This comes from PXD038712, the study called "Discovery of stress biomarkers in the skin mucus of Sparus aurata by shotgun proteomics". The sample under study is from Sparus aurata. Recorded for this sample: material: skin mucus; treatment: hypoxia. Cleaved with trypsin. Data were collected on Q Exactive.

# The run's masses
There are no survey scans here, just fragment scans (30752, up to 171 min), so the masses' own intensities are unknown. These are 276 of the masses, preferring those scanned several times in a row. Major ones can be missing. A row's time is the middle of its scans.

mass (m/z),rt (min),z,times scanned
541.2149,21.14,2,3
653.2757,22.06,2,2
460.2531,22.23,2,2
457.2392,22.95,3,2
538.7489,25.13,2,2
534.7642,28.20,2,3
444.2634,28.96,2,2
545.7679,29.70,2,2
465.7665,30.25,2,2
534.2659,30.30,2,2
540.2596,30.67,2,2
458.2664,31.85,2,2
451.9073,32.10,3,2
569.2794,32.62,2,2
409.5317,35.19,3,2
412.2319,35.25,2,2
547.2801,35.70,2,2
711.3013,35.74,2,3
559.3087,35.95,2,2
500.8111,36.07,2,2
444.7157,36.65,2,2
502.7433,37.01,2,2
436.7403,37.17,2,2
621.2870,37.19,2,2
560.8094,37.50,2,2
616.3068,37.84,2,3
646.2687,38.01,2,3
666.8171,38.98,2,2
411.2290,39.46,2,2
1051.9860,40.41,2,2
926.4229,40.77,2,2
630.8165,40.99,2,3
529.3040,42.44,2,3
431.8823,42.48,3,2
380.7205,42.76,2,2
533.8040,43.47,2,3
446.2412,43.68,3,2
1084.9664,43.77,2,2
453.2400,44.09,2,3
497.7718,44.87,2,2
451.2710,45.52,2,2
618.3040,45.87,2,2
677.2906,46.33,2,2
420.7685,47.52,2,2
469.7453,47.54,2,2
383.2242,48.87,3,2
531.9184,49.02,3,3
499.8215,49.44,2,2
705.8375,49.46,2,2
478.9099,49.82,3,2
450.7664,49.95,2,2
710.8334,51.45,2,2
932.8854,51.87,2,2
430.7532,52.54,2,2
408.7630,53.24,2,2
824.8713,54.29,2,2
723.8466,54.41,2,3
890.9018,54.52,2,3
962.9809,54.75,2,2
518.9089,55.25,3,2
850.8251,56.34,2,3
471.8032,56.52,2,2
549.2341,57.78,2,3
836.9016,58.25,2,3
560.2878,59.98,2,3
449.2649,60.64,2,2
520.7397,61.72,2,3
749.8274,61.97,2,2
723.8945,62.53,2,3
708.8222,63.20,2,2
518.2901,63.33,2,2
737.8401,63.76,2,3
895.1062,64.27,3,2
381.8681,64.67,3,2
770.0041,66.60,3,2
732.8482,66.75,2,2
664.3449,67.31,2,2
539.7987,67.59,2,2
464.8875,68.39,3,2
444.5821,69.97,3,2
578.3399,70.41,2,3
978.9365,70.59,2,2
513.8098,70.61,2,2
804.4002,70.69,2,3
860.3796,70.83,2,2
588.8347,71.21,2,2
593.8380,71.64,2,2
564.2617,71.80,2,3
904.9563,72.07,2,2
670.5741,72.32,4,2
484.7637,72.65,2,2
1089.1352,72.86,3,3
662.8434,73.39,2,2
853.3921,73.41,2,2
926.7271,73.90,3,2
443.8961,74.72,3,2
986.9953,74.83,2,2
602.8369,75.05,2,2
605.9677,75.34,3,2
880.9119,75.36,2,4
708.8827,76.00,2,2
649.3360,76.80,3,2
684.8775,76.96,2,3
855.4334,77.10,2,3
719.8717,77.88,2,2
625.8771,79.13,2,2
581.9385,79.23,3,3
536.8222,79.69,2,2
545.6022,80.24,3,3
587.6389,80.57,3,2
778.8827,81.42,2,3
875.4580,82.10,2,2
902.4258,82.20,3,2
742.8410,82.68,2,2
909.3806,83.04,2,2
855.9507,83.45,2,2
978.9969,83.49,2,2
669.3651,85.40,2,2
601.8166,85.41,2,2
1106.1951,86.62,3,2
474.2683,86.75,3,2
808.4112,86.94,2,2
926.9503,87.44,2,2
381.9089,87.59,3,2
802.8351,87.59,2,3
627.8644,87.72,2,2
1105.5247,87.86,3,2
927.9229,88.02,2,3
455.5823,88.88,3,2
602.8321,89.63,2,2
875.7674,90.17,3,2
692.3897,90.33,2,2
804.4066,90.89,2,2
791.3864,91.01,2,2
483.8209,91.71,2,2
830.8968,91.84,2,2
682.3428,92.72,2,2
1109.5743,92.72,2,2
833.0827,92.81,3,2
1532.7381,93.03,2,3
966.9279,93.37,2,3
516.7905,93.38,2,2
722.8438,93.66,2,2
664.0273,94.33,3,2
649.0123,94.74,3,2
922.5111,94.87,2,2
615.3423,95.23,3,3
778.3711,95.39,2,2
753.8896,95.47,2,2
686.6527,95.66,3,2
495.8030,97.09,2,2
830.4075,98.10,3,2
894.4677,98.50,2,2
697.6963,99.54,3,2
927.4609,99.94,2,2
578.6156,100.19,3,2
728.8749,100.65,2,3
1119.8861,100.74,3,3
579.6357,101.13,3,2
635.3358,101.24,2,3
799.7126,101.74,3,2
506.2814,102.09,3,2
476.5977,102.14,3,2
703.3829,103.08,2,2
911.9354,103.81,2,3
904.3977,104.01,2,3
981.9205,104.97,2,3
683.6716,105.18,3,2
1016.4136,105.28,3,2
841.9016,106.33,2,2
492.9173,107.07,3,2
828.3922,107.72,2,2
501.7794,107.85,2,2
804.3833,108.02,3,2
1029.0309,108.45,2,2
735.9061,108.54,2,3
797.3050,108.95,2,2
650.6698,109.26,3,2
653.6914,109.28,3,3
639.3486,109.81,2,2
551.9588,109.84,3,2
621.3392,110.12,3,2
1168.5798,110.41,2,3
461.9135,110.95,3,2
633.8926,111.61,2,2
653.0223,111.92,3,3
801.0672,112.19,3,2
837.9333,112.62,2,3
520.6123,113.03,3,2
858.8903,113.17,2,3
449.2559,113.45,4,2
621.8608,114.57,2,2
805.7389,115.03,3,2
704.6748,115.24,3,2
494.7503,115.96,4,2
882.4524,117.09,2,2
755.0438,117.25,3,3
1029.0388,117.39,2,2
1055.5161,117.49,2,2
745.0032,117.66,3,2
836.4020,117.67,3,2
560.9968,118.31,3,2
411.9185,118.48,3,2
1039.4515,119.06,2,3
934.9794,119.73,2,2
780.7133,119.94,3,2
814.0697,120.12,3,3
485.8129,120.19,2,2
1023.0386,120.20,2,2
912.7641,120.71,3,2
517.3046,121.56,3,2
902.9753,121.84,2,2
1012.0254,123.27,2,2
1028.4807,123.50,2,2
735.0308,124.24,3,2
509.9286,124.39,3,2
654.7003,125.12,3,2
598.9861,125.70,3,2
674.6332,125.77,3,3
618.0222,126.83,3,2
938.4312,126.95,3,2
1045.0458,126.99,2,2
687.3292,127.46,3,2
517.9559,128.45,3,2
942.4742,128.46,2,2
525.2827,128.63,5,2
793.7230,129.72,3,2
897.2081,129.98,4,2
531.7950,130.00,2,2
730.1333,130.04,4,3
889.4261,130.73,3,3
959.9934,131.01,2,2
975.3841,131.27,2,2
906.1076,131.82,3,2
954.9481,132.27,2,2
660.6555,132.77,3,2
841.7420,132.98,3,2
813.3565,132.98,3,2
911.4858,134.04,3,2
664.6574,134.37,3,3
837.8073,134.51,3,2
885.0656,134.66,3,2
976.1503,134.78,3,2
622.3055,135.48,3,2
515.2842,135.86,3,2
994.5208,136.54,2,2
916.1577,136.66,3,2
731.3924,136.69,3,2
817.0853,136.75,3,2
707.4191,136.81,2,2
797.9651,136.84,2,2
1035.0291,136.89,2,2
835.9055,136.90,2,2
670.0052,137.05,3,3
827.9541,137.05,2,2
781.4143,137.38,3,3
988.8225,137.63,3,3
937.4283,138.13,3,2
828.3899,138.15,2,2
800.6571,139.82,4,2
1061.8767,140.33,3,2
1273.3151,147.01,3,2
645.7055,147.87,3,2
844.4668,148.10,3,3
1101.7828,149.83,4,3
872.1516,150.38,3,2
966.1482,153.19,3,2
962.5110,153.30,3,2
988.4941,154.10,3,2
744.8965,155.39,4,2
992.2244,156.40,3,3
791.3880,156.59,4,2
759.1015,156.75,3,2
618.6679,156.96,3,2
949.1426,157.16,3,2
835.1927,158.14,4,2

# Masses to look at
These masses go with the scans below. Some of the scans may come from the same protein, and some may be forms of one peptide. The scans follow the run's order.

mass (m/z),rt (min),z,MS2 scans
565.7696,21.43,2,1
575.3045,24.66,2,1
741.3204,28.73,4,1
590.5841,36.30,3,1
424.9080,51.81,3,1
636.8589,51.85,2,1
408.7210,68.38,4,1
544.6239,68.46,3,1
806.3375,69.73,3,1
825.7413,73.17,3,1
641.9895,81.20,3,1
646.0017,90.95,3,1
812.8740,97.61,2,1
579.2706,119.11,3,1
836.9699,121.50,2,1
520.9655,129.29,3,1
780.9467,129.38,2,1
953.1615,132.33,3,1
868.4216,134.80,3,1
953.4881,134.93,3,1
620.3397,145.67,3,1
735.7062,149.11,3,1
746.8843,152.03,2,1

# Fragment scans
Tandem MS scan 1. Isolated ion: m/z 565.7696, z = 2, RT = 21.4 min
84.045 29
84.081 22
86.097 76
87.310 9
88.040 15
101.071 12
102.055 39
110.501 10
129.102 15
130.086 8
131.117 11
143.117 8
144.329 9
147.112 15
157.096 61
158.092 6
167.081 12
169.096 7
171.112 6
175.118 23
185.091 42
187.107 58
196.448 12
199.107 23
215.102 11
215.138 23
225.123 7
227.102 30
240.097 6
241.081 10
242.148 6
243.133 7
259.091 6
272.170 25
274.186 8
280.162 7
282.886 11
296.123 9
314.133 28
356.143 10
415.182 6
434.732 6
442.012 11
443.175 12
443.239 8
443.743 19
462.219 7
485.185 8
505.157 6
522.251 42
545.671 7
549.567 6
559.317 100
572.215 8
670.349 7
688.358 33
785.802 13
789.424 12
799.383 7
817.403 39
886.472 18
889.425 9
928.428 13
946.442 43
Annotation:
84.045 → Imm-E-18
102.055 → Imm-E
157.096 → a2
158.092 → y1-17
167.081 → b2-18
169.096 → int SV-18
171.112 → int PT-28
175.118 → y1
185.091 → b2
187.107 → int SV
199.107 → int PT
227.102 → int PE
241.081 → int EE-18
259.091 → int EE
274.186 → y2
280.162 → y5^2
296.123 → b3-18
314.133 → b3
356.143 → int PEE
415.182 → a4
443.175 → b4
485.185 → int PEEE
522.251 → y9^2
559.317 → y5
572.215 → b5
670.349 → y6-18
688.358 → y6
799.383 → y7-18
817.403 → y7
928.428 → y8-18
946.442 → y8
Sequences that fit:
1. SPEEEPTSVR (99%)
Source protein: Uncharacterized protein (A0A671WCK2)

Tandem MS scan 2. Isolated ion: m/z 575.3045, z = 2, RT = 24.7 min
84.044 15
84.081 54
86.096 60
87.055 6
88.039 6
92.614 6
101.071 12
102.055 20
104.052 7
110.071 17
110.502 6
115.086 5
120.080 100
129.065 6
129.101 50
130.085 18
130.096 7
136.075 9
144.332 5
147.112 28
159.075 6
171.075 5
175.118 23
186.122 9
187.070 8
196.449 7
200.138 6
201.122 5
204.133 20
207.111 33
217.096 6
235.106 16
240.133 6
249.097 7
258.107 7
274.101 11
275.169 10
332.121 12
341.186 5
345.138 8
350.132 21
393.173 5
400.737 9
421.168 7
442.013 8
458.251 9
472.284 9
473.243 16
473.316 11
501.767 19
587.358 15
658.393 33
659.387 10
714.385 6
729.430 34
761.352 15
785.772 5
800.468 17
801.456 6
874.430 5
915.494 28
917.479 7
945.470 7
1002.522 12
Annotation:
84.081 → Imm-K-17
86.096 → Imm-L/I
87.055 → Imm-N
88.039 → Imm-D
120.080 → Imm-F
159.075 → int DA-28
175.118 → y1
187.070 → int DA
207.111 → a2
217.096 → b2-18
235.106 → b2
258.107 → int DAA
274.101 → int SDA
332.121 → b3-18
345.138 → int SDAA
350.132 → b3
393.173 → a4
400.737 → y8^2
421.168 → b4
458.251 → y9^2
473.316 → y4
501.767 → y10^2
587.358 → y5
658.393 → y6
729.430 → y7
800.468 → y8
915.494 → y9
1002.522 → y10
Sequences that fit:
1. FSDAAANGIKR (99%)
Source protein: Zgc:152830 (zgc:152830, A0A671U9K6)

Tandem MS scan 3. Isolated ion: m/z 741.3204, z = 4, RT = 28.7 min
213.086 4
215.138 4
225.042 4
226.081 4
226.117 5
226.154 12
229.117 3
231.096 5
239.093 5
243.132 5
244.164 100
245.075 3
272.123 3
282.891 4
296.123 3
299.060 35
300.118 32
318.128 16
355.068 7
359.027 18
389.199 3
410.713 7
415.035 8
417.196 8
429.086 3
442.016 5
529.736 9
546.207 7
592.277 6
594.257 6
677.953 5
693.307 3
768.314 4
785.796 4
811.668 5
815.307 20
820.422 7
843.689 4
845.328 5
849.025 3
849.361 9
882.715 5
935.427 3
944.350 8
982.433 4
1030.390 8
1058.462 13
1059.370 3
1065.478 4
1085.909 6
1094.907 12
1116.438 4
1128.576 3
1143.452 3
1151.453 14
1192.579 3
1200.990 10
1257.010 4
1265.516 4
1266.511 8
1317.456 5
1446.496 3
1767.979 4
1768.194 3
Annotation: none made
Sequences that fit: not identified

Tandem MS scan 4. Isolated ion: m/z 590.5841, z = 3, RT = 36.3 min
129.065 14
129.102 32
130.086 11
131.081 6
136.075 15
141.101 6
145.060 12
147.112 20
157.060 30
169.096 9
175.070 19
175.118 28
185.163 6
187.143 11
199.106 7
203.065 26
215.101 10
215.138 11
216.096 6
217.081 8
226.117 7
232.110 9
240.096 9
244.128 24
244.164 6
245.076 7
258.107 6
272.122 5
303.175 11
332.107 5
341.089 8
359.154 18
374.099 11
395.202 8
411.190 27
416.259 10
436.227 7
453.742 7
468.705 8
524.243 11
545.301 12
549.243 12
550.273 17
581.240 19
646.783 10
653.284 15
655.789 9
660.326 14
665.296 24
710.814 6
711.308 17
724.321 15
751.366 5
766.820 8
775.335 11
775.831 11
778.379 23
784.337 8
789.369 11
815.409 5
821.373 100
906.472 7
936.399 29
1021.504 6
Annotation:
175.070 → a2
175.118 → y1
203.065 → b2
332.107 → b3
436.227 → y3
453.742 → y7^2
550.273 → y4
646.783 → y10-18^2
655.789 → y10^2
665.296 → y5
710.814 → y11-18^2
711.308 → y11-17^2
775.335 → y12-18^2
775.831 → y12-17^2
778.379 → y6
784.337 → y12^2
906.472 → y7
1021.504 → y8
Sequences that fit:
1. SDEQEC(+57.02)DKLDNNFR (99%)
Source protein: Serine peptidase inhibitor, Kunitz type 1 a (spint1a, A0A671XD07)
Looks chimeric with: SGVDPAEEYGR, charge 2, m/z 590.26; its peaks: b2 145.060, b3 244.128, b4 359.154, y3 395.202, y4 524.243, y5 653.284, y6 724.321, y7 821.373, y8 936.399

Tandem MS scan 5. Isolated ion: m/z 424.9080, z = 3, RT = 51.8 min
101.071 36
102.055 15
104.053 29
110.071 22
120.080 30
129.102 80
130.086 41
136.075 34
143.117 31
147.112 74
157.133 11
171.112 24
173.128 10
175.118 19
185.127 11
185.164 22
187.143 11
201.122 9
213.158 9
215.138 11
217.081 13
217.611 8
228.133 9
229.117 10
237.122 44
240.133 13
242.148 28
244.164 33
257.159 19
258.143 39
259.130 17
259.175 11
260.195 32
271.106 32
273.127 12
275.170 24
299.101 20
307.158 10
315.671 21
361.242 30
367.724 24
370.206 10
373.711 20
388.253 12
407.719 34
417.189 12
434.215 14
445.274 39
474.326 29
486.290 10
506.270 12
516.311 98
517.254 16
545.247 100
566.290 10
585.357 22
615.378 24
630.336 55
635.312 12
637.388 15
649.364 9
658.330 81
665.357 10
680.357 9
Annotation:
101.071 → Imm-Q
102.055 → Imm-E
104.053 → Imm-M
129.102 → y1-18
130.086 → y1-17
147.112 → y1
228.133 → int VAG
242.148 → int AGL
257.159 → y2-18
258.143 → y2-17
273.127 → b4^2
275.170 → y2
370.206 → int AGLQ
388.253 → y3
417.189 → b3
445.274 → y4
516.311 → y5
517.254 → a4
545.247 → b4
615.378 → y6
630.336 → a5
658.330 → b5
Sequences that fit:
1. MREQLVAGLQK (99%)
Source protein: Aspartate aminotransferase (GOT2, A0A671UCE4)

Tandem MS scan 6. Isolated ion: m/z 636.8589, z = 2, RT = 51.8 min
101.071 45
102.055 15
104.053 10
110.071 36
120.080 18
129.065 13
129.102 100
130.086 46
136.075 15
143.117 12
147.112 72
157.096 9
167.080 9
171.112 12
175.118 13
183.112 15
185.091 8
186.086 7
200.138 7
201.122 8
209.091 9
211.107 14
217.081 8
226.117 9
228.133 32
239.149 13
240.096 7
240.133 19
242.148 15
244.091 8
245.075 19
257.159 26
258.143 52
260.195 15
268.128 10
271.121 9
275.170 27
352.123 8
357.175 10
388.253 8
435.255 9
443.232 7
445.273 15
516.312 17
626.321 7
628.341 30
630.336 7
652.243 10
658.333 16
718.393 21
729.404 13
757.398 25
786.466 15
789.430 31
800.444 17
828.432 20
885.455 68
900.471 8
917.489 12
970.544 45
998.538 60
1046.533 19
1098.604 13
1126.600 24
The same neutral mass as scan 5, in a different charge state and at about the same time. The peaks in common include scan 5's b5, y1, y2, y3, y4 and y5.
Annotation:
101.071 → Imm-Q
102.055 → Imm-E
104.053 → Imm-M
129.102 → y1-18
130.086 → y1-17
147.112 → y1
228.133 → int VAG
242.148 → int AGL
257.159 → y2-18
258.143 → y2-17
271.121 → b2-17
275.170 → y2
388.253 → y3
443.232 → b8^2
445.273 → y4
516.312 → y5
628.341 → prec-17^2
630.336 → a5
658.333 → b5
729.404 → a6
757.398 → b6
800.444 → a7
828.432 → b7
885.455 → b8
970.544 → a9
998.538 → b9
1098.604 → a10
1126.600 → b10
Sequences that fit:
1. MREQLVAGLQK (99%)
Source protein: Aspartate aminotransferase (GOT2, A0A671UCE4)

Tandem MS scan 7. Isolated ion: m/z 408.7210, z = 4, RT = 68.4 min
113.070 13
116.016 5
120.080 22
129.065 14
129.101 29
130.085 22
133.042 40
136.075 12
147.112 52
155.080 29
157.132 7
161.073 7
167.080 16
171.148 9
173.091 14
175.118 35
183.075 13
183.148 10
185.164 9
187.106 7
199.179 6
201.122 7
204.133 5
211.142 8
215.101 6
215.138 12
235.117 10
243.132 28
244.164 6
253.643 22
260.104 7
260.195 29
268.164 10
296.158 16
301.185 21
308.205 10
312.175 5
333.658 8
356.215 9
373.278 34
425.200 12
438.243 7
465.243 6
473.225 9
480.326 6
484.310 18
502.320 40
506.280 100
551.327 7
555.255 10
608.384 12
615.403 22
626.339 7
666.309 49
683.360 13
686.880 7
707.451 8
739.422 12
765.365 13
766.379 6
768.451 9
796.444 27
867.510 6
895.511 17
Annotation:
129.065 → b2
133.042 → Imm-C(cam)
175.118 → y1
253.643 → y4^2
260.104 → b3
312.175 → y2
333.658 → y5^2
473.225 → int GMQR
480.326 → int RPLL
506.280 → y4
666.309 → y5
686.880 → y11^2
Sequences that fit:
1. AGMQRPLLVC(+57.02)PPHR (90%)
Source protein: Zgc:152830 (zgc:152830, A0A671U9K6)

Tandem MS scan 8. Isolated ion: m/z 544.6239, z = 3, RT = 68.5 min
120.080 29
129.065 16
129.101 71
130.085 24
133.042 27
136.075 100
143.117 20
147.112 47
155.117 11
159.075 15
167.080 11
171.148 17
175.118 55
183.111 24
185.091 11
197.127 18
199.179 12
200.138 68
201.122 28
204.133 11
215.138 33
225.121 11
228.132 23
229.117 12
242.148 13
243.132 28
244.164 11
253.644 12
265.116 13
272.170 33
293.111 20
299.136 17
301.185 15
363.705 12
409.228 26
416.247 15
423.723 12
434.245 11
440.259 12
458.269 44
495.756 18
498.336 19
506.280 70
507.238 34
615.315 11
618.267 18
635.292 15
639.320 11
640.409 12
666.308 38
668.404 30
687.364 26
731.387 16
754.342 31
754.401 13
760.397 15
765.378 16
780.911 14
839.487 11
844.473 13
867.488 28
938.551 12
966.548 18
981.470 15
The same neutral mass as scan 7, at another charge and at about the same time. Recurring here: that scan's b2, y1, y4, y4^2 and y5.
Annotation:
129.065 → b2
133.042 → Imm-C(cam)
175.118 → y1
253.644 → y4^2
409.228 → y3
434.245 → b8^2
506.280 → y4
666.308 → y5
754.401 → b7
765.378 → y6
780.911 → y13^2
839.487 → a8
867.488 → b8
938.551 → a9
966.548 → b9
Sequences that fit:
1. AGMQRPLLVC(+57.02)PPHR (99%)
Source protein: Zgc:152830 (zgc:152830, A0A671U9K6)

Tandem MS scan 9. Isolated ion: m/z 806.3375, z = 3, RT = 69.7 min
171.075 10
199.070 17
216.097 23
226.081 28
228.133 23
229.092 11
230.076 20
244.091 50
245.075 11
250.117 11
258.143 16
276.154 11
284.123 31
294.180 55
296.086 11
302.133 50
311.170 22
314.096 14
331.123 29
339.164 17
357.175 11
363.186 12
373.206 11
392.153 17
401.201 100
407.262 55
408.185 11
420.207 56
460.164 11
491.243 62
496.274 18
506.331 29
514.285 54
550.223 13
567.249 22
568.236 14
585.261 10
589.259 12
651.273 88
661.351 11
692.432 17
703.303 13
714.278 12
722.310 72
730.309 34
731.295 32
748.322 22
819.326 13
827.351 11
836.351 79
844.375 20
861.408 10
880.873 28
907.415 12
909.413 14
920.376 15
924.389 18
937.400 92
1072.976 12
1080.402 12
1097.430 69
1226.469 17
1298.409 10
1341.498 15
Annotation:
216.097 → a2
226.081 → b2-18
228.133 → int NL
229.092 → int NN
230.076 → int ND
244.091 → b2
245.075 → int DE
258.143 → y2-18
276.154 → y2
331.123 → int TND
339.164 → b3-18
357.175 → b3
363.186 → y3
392.153 → int NNY
420.207 → y4
460.164 → int TNDE
491.243 → y5
567.249 → b5-18
568.236 → b5-17
585.261 → b5
651.273 → y6
722.310 → y7
730.309 → b6-18
731.295 → b6-17
748.322 → b6
819.326 → y8-17
836.351 → y8
844.375 → b7-17
861.408 → b7
920.376 → y9-17
937.400 → y9
1080.402 → y10-17
1097.430 → y10
1226.469 → y11
1341.498 → y12
Sequences that fit:
1. ENLNNYLTNDEC(+57.02)TNAC(+57.02)AGSEK (99%)
Source protein: Serine peptidase inhibitor, Kunitz type 1 a (spint1a, A0A671XD07)

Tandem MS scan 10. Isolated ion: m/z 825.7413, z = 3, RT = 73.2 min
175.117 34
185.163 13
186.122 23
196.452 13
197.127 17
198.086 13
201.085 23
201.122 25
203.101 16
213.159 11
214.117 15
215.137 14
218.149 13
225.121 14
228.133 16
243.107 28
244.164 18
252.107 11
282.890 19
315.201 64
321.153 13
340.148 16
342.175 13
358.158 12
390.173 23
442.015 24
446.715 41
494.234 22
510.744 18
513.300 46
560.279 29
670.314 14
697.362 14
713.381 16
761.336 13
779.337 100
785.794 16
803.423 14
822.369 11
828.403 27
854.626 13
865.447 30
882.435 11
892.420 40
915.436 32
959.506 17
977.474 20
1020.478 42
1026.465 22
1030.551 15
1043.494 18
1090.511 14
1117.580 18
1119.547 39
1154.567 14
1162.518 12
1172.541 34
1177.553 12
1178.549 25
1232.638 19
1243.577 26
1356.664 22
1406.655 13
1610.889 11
Annotation:
185.163 → int VI-28
201.085 → int AE
201.122 → y2-17
213.159 → int VI
218.149 → y2
228.133 → int NL
252.107 → b2
315.201 → y3
342.175 → int NNI
390.173 → b7^2
446.715 → b8^2
494.234 → b4
510.744 → b9^2
513.300 → y5
560.279 → b10^2
670.314 → y13-17^2
713.381 → y7
761.336 → b7-18
779.337 → b7
828.403 → y8
892.420 → b8
915.436 → y9
1020.478 → b9
1026.465 → y10-17
1043.494 → y10
1119.547 → b10
1172.541 → y11
1232.638 → b11
1243.577 → y12
1356.664 → y13
Sequences that fit:
1. HNLEGNNIQVIAEQSDAEPTPAK (99%)
Source protein: Pre-mRNA 3'-end-processing factor FIP1 (fip1l1b, A0A671YH15)

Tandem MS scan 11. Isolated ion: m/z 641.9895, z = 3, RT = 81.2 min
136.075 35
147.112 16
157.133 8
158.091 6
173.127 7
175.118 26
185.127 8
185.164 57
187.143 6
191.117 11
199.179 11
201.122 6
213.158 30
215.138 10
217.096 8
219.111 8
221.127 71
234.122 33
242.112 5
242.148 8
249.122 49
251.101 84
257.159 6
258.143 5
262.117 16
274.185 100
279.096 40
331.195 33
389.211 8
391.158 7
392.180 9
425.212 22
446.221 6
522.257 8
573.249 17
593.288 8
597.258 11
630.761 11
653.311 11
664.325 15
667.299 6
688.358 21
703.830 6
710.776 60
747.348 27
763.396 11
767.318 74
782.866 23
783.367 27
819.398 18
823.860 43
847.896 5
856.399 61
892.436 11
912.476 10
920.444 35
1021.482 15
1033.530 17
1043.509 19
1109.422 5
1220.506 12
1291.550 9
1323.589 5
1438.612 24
Annotation:
136.075 → Imm-Y
158.091 → y1-17
175.118 → y1
185.164 → a2
213.158 → b2
257.159 → y2-17
274.185 → y2
389.211 → y3
653.311 → y11^2
667.299 → y5
703.830 → y12^2
747.348 → y13^2
782.866 → y14^2
783.367 → y14^2 isotope
856.399 → y15^2
Sequences that fit:
1. LVFASTGPVNRDYDDVR (99%)
Source protein: Zgc:152830 (zgc:152830, A0A671U9K6)
Looks chimeric with: NFEEVAFDPSK, charge 2, m/z 641.80; its peaks: y1 147.112, b2 262.117, y3 331.195, b3 391.158, y4 446.221, y5 593.288, y6 664.325, y7 763.396, y8 892.436, y9 1021.482

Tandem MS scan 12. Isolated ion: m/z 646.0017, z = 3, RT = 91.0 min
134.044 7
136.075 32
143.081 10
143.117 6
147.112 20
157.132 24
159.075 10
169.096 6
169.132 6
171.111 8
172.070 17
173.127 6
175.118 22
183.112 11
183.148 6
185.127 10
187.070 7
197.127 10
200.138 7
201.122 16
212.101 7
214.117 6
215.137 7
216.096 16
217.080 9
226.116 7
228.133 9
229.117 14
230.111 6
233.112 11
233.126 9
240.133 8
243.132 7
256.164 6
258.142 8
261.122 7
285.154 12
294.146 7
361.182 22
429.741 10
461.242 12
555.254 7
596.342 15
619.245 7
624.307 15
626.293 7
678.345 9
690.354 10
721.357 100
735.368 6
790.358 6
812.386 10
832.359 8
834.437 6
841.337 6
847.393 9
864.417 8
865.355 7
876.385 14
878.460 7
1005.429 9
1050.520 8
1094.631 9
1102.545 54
Annotation:
136.075 → Imm-Y
143.081 → b2
175.118 → y1
256.164 → b3
361.182 → y6^2
461.242 → y4
624.307 → y5
690.354 → b6
721.357 → y6
834.437 → y7
1050.520 → y9
1102.545 → b10
Sequences that fit:
1. AALYRDPVTDIPYANTR (99%)
Source protein: Vacuolar protein sorting-associated protein 72 homolog (VPS72, A0A671WX33)

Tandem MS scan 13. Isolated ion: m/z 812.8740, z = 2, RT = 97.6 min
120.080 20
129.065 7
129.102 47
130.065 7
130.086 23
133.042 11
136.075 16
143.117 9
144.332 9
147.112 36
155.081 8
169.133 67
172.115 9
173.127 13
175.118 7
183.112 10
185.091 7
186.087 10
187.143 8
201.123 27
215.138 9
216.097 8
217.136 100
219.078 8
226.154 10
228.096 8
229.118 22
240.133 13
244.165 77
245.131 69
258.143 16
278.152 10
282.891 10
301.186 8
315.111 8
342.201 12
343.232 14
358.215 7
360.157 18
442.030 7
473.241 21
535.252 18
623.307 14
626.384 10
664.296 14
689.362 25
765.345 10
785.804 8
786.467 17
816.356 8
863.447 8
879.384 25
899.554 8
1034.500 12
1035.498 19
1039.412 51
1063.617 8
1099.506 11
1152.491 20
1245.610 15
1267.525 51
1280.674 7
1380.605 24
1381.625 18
Annotation:
129.102 → y1-18
130.086 → y1-17
133.042 → Imm-C(cam)
147.112 → y1
217.136 → a2
245.131 → b2
278.152 → y2
342.201 → int IDL
358.215 → b3
360.157 → int MID
473.241 → b4
535.252 → y4
664.296 → y5
765.345 → y6
879.384 → y7
1039.412 → y8
1152.491 → y9
1267.525 → y10
1380.605 → y11
Sequences that fit:
1. LMIDLC(+57.02)NTEEQMK (99%)
Source protein: Ubiquitin-like domain-containing protein (A0A671UXE1)

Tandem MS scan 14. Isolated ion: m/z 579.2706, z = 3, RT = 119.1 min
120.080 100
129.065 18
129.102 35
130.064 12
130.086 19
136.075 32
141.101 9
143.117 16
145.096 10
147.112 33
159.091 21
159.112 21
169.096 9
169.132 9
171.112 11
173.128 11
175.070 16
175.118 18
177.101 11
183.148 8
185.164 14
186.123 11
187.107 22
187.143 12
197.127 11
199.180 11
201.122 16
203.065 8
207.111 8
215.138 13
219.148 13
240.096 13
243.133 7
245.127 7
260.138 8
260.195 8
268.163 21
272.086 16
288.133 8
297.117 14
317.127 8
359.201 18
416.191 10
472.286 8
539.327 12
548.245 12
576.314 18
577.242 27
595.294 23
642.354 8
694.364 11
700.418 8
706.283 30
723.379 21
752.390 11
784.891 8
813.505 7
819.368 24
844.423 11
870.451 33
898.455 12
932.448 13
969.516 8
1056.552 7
Annotation:
129.102 → y1-18
130.086 → y1-17
147.112 → y1
159.091 → Imm-W
175.070 → a2
203.065 → b2
272.086 → b3-18
416.191 → int TWQ
577.242 → y5
706.283 → y6
819.368 → y7
932.448 → y8
Sequences that fit:
1. DSSVTWQLLEGDEEK (90%)
Source protein: Small RNA binding exonuclease protection factor La (SSB, A0A671YSQ5)

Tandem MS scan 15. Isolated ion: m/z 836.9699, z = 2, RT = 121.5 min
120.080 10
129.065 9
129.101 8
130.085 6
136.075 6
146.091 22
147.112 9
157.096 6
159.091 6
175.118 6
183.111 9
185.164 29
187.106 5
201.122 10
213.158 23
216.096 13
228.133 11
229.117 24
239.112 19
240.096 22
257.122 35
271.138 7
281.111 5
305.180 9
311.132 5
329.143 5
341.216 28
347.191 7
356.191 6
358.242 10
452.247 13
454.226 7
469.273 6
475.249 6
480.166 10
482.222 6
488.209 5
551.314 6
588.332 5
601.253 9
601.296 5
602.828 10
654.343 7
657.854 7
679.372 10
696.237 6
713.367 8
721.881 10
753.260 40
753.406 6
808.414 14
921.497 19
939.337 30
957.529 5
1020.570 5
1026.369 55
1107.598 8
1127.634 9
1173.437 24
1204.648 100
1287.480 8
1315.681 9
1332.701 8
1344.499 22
Annotation:
120.080 → Imm-F
129.101 → y1-18
130.085 → y1-17
147.112 → y1
185.164 → a2
187.106 → int SV
201.122 → y2-17
213.158 → b2
228.133 → int VQ
257.122 → int QQ
305.180 → y3
341.216 → b3
356.191 → int VQQ
452.247 → y4
469.273 → b4
551.314 → y5
602.828 → y11^2
654.343 → int PSVLEQ
657.854 → y12-18^2
679.372 → y6
721.881 → y13-18^2
808.414 → y7
921.497 → y8
1020.570 → y9
1107.598 → y10
1204.648 → y11
1315.681 → y12-17
1332.701 → y12
Sequences that fit:
1. IVQQPSVLEQVFSAK (99%)
Source protein: Ubiquitin-like modifier-activating enzyme ATG7 (ATG7, A0A671W3V5)

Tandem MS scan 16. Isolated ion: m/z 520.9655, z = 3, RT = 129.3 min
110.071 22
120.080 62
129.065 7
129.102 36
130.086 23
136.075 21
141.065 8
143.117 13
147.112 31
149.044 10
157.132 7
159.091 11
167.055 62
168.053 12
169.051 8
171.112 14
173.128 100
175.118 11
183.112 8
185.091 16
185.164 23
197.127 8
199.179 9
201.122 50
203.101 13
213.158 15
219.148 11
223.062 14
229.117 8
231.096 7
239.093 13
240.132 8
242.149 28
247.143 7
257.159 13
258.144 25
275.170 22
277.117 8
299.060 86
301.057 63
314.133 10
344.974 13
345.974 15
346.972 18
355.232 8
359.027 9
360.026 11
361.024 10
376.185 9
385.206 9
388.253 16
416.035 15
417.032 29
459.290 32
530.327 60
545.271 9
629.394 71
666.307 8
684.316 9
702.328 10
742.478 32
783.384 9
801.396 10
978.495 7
Annotation:
129.102 → y1-18
130.086 → y1-17
147.112 → y1
173.128 → a2
183.112 → b2-18
201.122 → b2
242.149 → int VAA
257.159 → y2-18
258.144 → y2-17
275.170 → y2
355.232 → int IVAA
385.206 → b4-18
388.253 → y3
459.290 → y4
530.327 → y5
629.394 → y6
702.328 → b7-18
742.478 → y7
801.396 → b8-18
Sequences that fit:
1. SLTTETSVIVAALQK (99%)
Source protein: Small RNA binding exonuclease protection factor La (SSB, A0A671YSQ5)

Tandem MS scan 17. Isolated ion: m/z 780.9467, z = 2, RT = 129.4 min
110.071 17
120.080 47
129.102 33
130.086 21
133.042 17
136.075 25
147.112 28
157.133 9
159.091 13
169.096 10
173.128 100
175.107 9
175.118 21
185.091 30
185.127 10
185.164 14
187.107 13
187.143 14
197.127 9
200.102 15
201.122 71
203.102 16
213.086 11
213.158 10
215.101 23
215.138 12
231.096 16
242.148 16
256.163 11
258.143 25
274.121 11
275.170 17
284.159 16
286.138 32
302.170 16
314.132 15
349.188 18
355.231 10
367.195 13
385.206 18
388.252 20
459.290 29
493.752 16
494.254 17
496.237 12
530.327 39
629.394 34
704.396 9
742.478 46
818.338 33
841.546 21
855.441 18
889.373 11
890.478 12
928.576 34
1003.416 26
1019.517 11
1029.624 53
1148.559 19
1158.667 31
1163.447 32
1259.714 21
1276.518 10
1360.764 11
Same neutral mass as scan 16, in a different charge state and at about the same time. Recurring here: scan 16's b2, y1, y2, y3, y4, y5, y6 and y7.
Annotation:
129.102 → y1-18
130.086 → y1-17
147.112 → y1
157.133 → int AL-28
169.096 → int SV-18
173.128 → a2
175.107 → int TT-28
185.091 → int TT-18
185.127 → int AL
185.164 → int VI-28
187.107 → int SV
187.143 → int LT-28
197.127 → int LT-18
201.122 → b2
203.102 → int TT
213.086 → int TE-18
213.158 → int VI
215.138 → int LT
231.096 → int TE
242.148 → int LQ
256.163 → int AAL
258.143 → y2-17
275.170 → y2
284.159 → b3-18
302.170 → b3
355.231 → int IVAA
385.206 → b4-18
388.252 → y3
459.290 → y4
530.327 → y5
629.394 → y6
742.478 → y7
841.546 → y8
928.576 → y9
1029.624 → y10
1158.667 → y11
1259.714 → y12
1360.764 → y13
Sequences that fit:
1. SLTTETSVIVAALQK (99%)
Source protein: Small RNA binding exonuclease protection factor La (SSB, A0A671YSQ5)

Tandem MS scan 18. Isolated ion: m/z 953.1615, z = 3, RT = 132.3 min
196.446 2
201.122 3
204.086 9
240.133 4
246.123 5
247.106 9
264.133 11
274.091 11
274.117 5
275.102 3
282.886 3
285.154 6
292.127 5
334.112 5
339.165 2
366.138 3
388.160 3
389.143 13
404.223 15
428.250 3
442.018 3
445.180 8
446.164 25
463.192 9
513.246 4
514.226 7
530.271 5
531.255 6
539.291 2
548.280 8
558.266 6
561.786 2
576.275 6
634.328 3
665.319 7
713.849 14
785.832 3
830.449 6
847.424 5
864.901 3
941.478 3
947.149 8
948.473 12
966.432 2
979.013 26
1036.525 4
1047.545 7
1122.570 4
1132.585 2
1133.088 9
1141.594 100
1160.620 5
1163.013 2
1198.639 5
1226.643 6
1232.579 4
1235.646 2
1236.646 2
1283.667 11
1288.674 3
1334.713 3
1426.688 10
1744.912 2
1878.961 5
Annotation:
201.122 → int VT
264.133 → a2
274.117 → b2-18
275.102 → b2-17
285.154 → int NGI
292.127 → b2
388.160 → b3-18
389.143 → b3-17
404.223 → y3
445.180 → b4-18
446.164 → b4-17
463.192 → b4
539.291 → int PLDGR
548.280 → a5
558.266 → b5-18
576.275 → b5
847.424 → y7
947.149 → prec-18^3
948.473 → y8
979.013 → y17^2
1036.525 → y18^2
1047.545 → y9
1132.585 → y20-18^2
1133.088 → y20-17^2
1141.594 → y20^2
1160.620 → y10
1226.643 → y22^2
1283.667 → y23^2
1288.674 → y11
Sequences that fit:
1. QYNGIPLDGRPMNIQLVTSQIDTQR (99%)
Source protein: Aly/REF export factor (ALYREF, A0A671YM08)

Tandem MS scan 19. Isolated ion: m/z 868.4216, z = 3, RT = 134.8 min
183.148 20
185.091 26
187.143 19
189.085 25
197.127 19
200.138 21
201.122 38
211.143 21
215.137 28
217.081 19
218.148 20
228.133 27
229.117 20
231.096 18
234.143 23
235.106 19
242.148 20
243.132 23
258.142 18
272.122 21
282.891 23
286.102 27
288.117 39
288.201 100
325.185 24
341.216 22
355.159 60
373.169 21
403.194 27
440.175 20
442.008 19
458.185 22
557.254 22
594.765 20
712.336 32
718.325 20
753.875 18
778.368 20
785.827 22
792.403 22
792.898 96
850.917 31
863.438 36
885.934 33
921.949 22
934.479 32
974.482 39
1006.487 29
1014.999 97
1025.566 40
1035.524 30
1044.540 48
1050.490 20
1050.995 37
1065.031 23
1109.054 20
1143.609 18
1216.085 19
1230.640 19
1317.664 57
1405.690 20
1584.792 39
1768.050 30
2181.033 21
Annotation:
189.085 → b2
272.122 → b3-18
288.201 → y2
355.159 → int PEQ
373.169 → b4-18
792.898 → y13^2
885.934 → y15^2
1044.540 → y8
1050.490 → y18^2
1050.995 → y18^2 isotope
1143.609 → y9
1230.640 → y10
1584.792 → y13
Sequences that fit:
1. STTTLEEAADPEQSVHELVYDLR (90%)
Source protein: WD repeat-containing protein 11 (WDR11, A0A671XGM0)

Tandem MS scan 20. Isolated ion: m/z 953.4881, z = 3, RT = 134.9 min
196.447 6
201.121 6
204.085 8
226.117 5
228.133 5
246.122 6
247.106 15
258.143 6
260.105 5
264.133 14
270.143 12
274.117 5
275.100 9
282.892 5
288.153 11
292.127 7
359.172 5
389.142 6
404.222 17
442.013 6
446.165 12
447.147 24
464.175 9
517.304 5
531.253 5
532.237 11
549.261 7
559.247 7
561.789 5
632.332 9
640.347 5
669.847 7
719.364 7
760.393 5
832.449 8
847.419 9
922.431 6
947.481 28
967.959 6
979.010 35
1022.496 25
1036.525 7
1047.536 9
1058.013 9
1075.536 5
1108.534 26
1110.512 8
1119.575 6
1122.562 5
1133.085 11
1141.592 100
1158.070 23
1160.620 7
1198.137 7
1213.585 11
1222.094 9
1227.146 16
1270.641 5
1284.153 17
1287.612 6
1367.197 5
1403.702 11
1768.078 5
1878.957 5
Annotation:
201.121 → int VT
228.133 → int NI
264.133 → a2
270.143 → int VTS-18
274.117 → b2-18
275.100 → b2-17
288.153 → int VTS
292.127 → b2
359.172 → int MNI
389.142 → b3-18
404.222 → y3
446.165 → b4-18
447.147 → b4-17
464.175 → b4
559.247 → b5-18
632.332 → y5
760.393 → y6
847.419 → y7
947.481 → prec-18^3
979.010 → y17^2
1036.525 → y18^2
1047.536 → y9
1133.085 → y20-17^2
1141.592 → y20^2
1160.620 → y10
1198.137 → y21^2
1284.153 → y23^2
Sequences that fit:
1. QYN(+0.98)GIPLDGRPMNIQLVTSQIDTQR (45%)
2. another sequence or form (55%)
Source protein: Aly/REF export factor (ALYREF, A0A671YM08), if the peptide is right

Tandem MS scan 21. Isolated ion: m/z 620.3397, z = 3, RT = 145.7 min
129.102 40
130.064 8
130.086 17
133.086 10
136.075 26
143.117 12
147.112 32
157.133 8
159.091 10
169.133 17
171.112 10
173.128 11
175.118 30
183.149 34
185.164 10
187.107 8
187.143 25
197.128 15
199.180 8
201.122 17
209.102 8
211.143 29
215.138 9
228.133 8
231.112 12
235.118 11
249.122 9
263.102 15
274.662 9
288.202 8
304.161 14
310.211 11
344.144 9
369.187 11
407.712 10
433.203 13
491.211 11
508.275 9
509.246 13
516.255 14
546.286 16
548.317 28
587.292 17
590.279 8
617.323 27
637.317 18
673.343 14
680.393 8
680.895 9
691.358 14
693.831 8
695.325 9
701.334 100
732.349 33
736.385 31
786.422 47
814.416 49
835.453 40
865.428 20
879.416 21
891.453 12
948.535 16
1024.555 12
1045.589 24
Annotation:
129.102 → y1-18
130.086 → y1-17
147.112 → y1
197.128 → y3^2
310.211 → int PLV
344.144 → int VED
369.187 → b3
407.712 → b7^2
491.211 → int VEDF
508.275 → y4
516.255 → b4
587.292 → b5
637.317 → y5
673.343 → a6
701.334 → b6
736.385 → y6
786.422 → a7
814.416 → b7
835.453 → y7
948.535 → y8
1024.555 → b9
1045.589 → y9
Sequences that fit:
1. RPDFANLPLVVEDFVK (99%)
Source protein: Glutamine amidotransferase-like class 1 domain-containing protein 1 (gatd1, A0A671WGE7)

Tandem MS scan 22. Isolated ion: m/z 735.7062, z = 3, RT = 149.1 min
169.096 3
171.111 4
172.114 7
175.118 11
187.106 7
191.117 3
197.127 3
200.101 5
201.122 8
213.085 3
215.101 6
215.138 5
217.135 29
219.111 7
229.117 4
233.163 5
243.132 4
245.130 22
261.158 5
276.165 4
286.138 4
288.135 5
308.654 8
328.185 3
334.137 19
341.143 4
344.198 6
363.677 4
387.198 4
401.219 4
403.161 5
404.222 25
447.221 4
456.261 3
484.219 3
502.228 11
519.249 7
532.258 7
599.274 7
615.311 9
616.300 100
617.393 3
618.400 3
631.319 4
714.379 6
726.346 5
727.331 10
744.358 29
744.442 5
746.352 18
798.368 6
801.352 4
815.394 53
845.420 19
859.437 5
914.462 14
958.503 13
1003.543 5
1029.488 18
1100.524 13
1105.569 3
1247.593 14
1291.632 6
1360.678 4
Annotation:
171.111 → int VA
175.118 → y1
187.106 → int VD-28
191.117 → int FA-28
200.101 → int AQ
213.085 → int PD
215.101 → int VD
217.135 → a2
219.111 → int FA
233.163 → int IF-28
245.130 → b2
261.158 → int IF
276.165 → y2
286.138 → int ADV
288.135 → int VGM
308.654 → y5^2
328.185 → int DVI
334.137 → int FAD
341.143 → int QPD
344.198 → b3
363.677 → y6-18^2
387.198 → y3-17
401.219 → b4
403.161 → int GMVD
404.222 → y3
447.221 → int IFAD
519.249 → y4
532.258 → b5
599.274 → y5-17
616.300 → y5
726.346 → y6-18
727.331 → y6-17
744.358 → y6
746.352 → b7
798.368 → y7-17
815.394 → y7
845.420 → b8
914.462 → y8
958.503 → b9
1029.488 → y9
1100.524 → y10
1105.569 → b10
1247.593 → y11
1291.632 → b12
1360.678 → y12
Sequences that fit:
1. MLVGMVDVIFADVAQPDQTR (99%)
Source protein: rRNA 2'-O-methyltransferase fibrillarin (FBL, A0A671TUD9)

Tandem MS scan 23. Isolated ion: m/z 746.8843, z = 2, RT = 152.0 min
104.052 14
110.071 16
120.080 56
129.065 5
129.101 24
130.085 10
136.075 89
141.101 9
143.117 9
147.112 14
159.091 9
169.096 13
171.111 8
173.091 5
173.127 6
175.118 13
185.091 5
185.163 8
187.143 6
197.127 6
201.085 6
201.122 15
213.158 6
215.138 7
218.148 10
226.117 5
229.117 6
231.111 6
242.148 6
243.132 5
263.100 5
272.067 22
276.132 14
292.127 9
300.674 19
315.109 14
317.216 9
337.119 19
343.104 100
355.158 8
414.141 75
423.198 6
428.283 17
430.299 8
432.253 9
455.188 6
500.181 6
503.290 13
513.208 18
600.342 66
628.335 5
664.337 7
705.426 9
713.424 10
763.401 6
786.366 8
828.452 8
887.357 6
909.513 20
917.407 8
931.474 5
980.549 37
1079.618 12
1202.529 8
Annotation:
120.080 → Imm-F
129.065 → int GA
129.101 → y1-18
130.085 → y1-17
143.117 → int AV-28
147.112 → y1
171.111 → int AV
185.163 → int IV-28
201.122 → y2-17
213.158 → int IV
218.148 → y2
242.148 → int QI
272.067 → b3
276.132 → int FQ
315.109 → a4
317.216 → y3
343.104 → b4
414.141 → b5
423.198 → int FFQ
430.299 → y4
513.208 → b6
705.426 → y6
909.513 → y8
980.549 → y9
1079.618 → y10
Sequences that fit:
1. C(+39.99)GAAAVAGFFQIVAK (70%)
2. another sequence or form (30%)
Source protein: Zgc:152830 (zgc:152830, A0A671U9K6), if the peptide is right

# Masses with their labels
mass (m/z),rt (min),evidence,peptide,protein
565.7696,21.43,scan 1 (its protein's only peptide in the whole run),SPEEEPTSVR,Uncharacterized protein (A0A671WCK2) (rests on one peptide)
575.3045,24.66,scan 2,FSDAAANGIKR,Zgc:152830 (A0A671U9K6)
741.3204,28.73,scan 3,unassigned,-
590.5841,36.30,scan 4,SDEQEC(+57.02)DKLDNNFR,spint1a
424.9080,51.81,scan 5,MREQLVAGLQK,GOT2
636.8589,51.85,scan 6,MREQLVAGLQK,GOT2
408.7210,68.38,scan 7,AGMQRPLLVC(+57.02)PPHR,Zgc:152830 (A0A671U9K6)
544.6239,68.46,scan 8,AGMQRPLLVC(+57.02)PPHR,Zgc:152830 (A0A671U9K6)
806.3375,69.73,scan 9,ENLNNYLTNDEC(+57.02)TNAC(+57.02)AGSEK,spint1a
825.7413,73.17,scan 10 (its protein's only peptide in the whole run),HNLEGNNIQVIAEQSDAEPTPAK,fip1l1b (rests on one peptide)
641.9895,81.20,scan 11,LVFASTGPVNRDYDDVR,Zgc:152830 (A0A671U9K6)
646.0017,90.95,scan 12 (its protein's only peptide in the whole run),AALYRDPVTDIPYANTR,VPS72 (rests on one peptide)
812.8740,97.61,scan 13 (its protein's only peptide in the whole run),LMIDLC(+57.02)NTEEQMK,Ubiquitin-like domain-containing protein (A0A671UXE1) (rests on one peptide)
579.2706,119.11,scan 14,DSSVTWQLLEGDEEK,SSB
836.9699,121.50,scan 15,IVQQPSVLEQVFSAK,ATG7
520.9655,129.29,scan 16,SLTTETSVIVAALQK,SSB
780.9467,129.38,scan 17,SLTTETSVIVAALQK,SSB
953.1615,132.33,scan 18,QYNGIPLDGRPMNIQLVTSQIDTQR,ALYREF
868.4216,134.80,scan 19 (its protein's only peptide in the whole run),STTTLEEAADPEQSVHELVYDLR,WDR11 (rests on one peptide)
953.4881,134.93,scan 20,QYN(+0.98)GIPLDGRPMNIQLVTSQIDTQR (only a guess),"ALYREF, if the peptide is right"
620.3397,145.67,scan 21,RPDFANLPLVVEDFVK,gatd1
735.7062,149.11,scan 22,MLVGMVDVIFADVAQPDQTR,FBL
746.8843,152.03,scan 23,C(+39.99)GAAAVAGFFQIVAK (uncertain),"Zgc:152830 (A0A671U9K6), if the peptide is right"

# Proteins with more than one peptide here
- Scans 2, 7, 8 and 11: 3 peptides of Zgc:152830 (zgc:152830, A0A671U9K6). These scans cover residues 70-86, 88-98 and 102-115 of its 517 residues. Scan 23 may belong here too.
- Scans 4 and 9: 2 peptides of Serine peptidase inhibitor, Kunitz type 1 a (spint1a, A0A671XD07). These scans cover residues 275-295 and 346-359 of its 509 residues.
- Scans 14, 16 and 17: 2 peptides of Small RNA binding exonuclease protection factor La (SSB, A0A671YSQ5). These scans cover residues 58-72 and 297-311 of its 392 residues.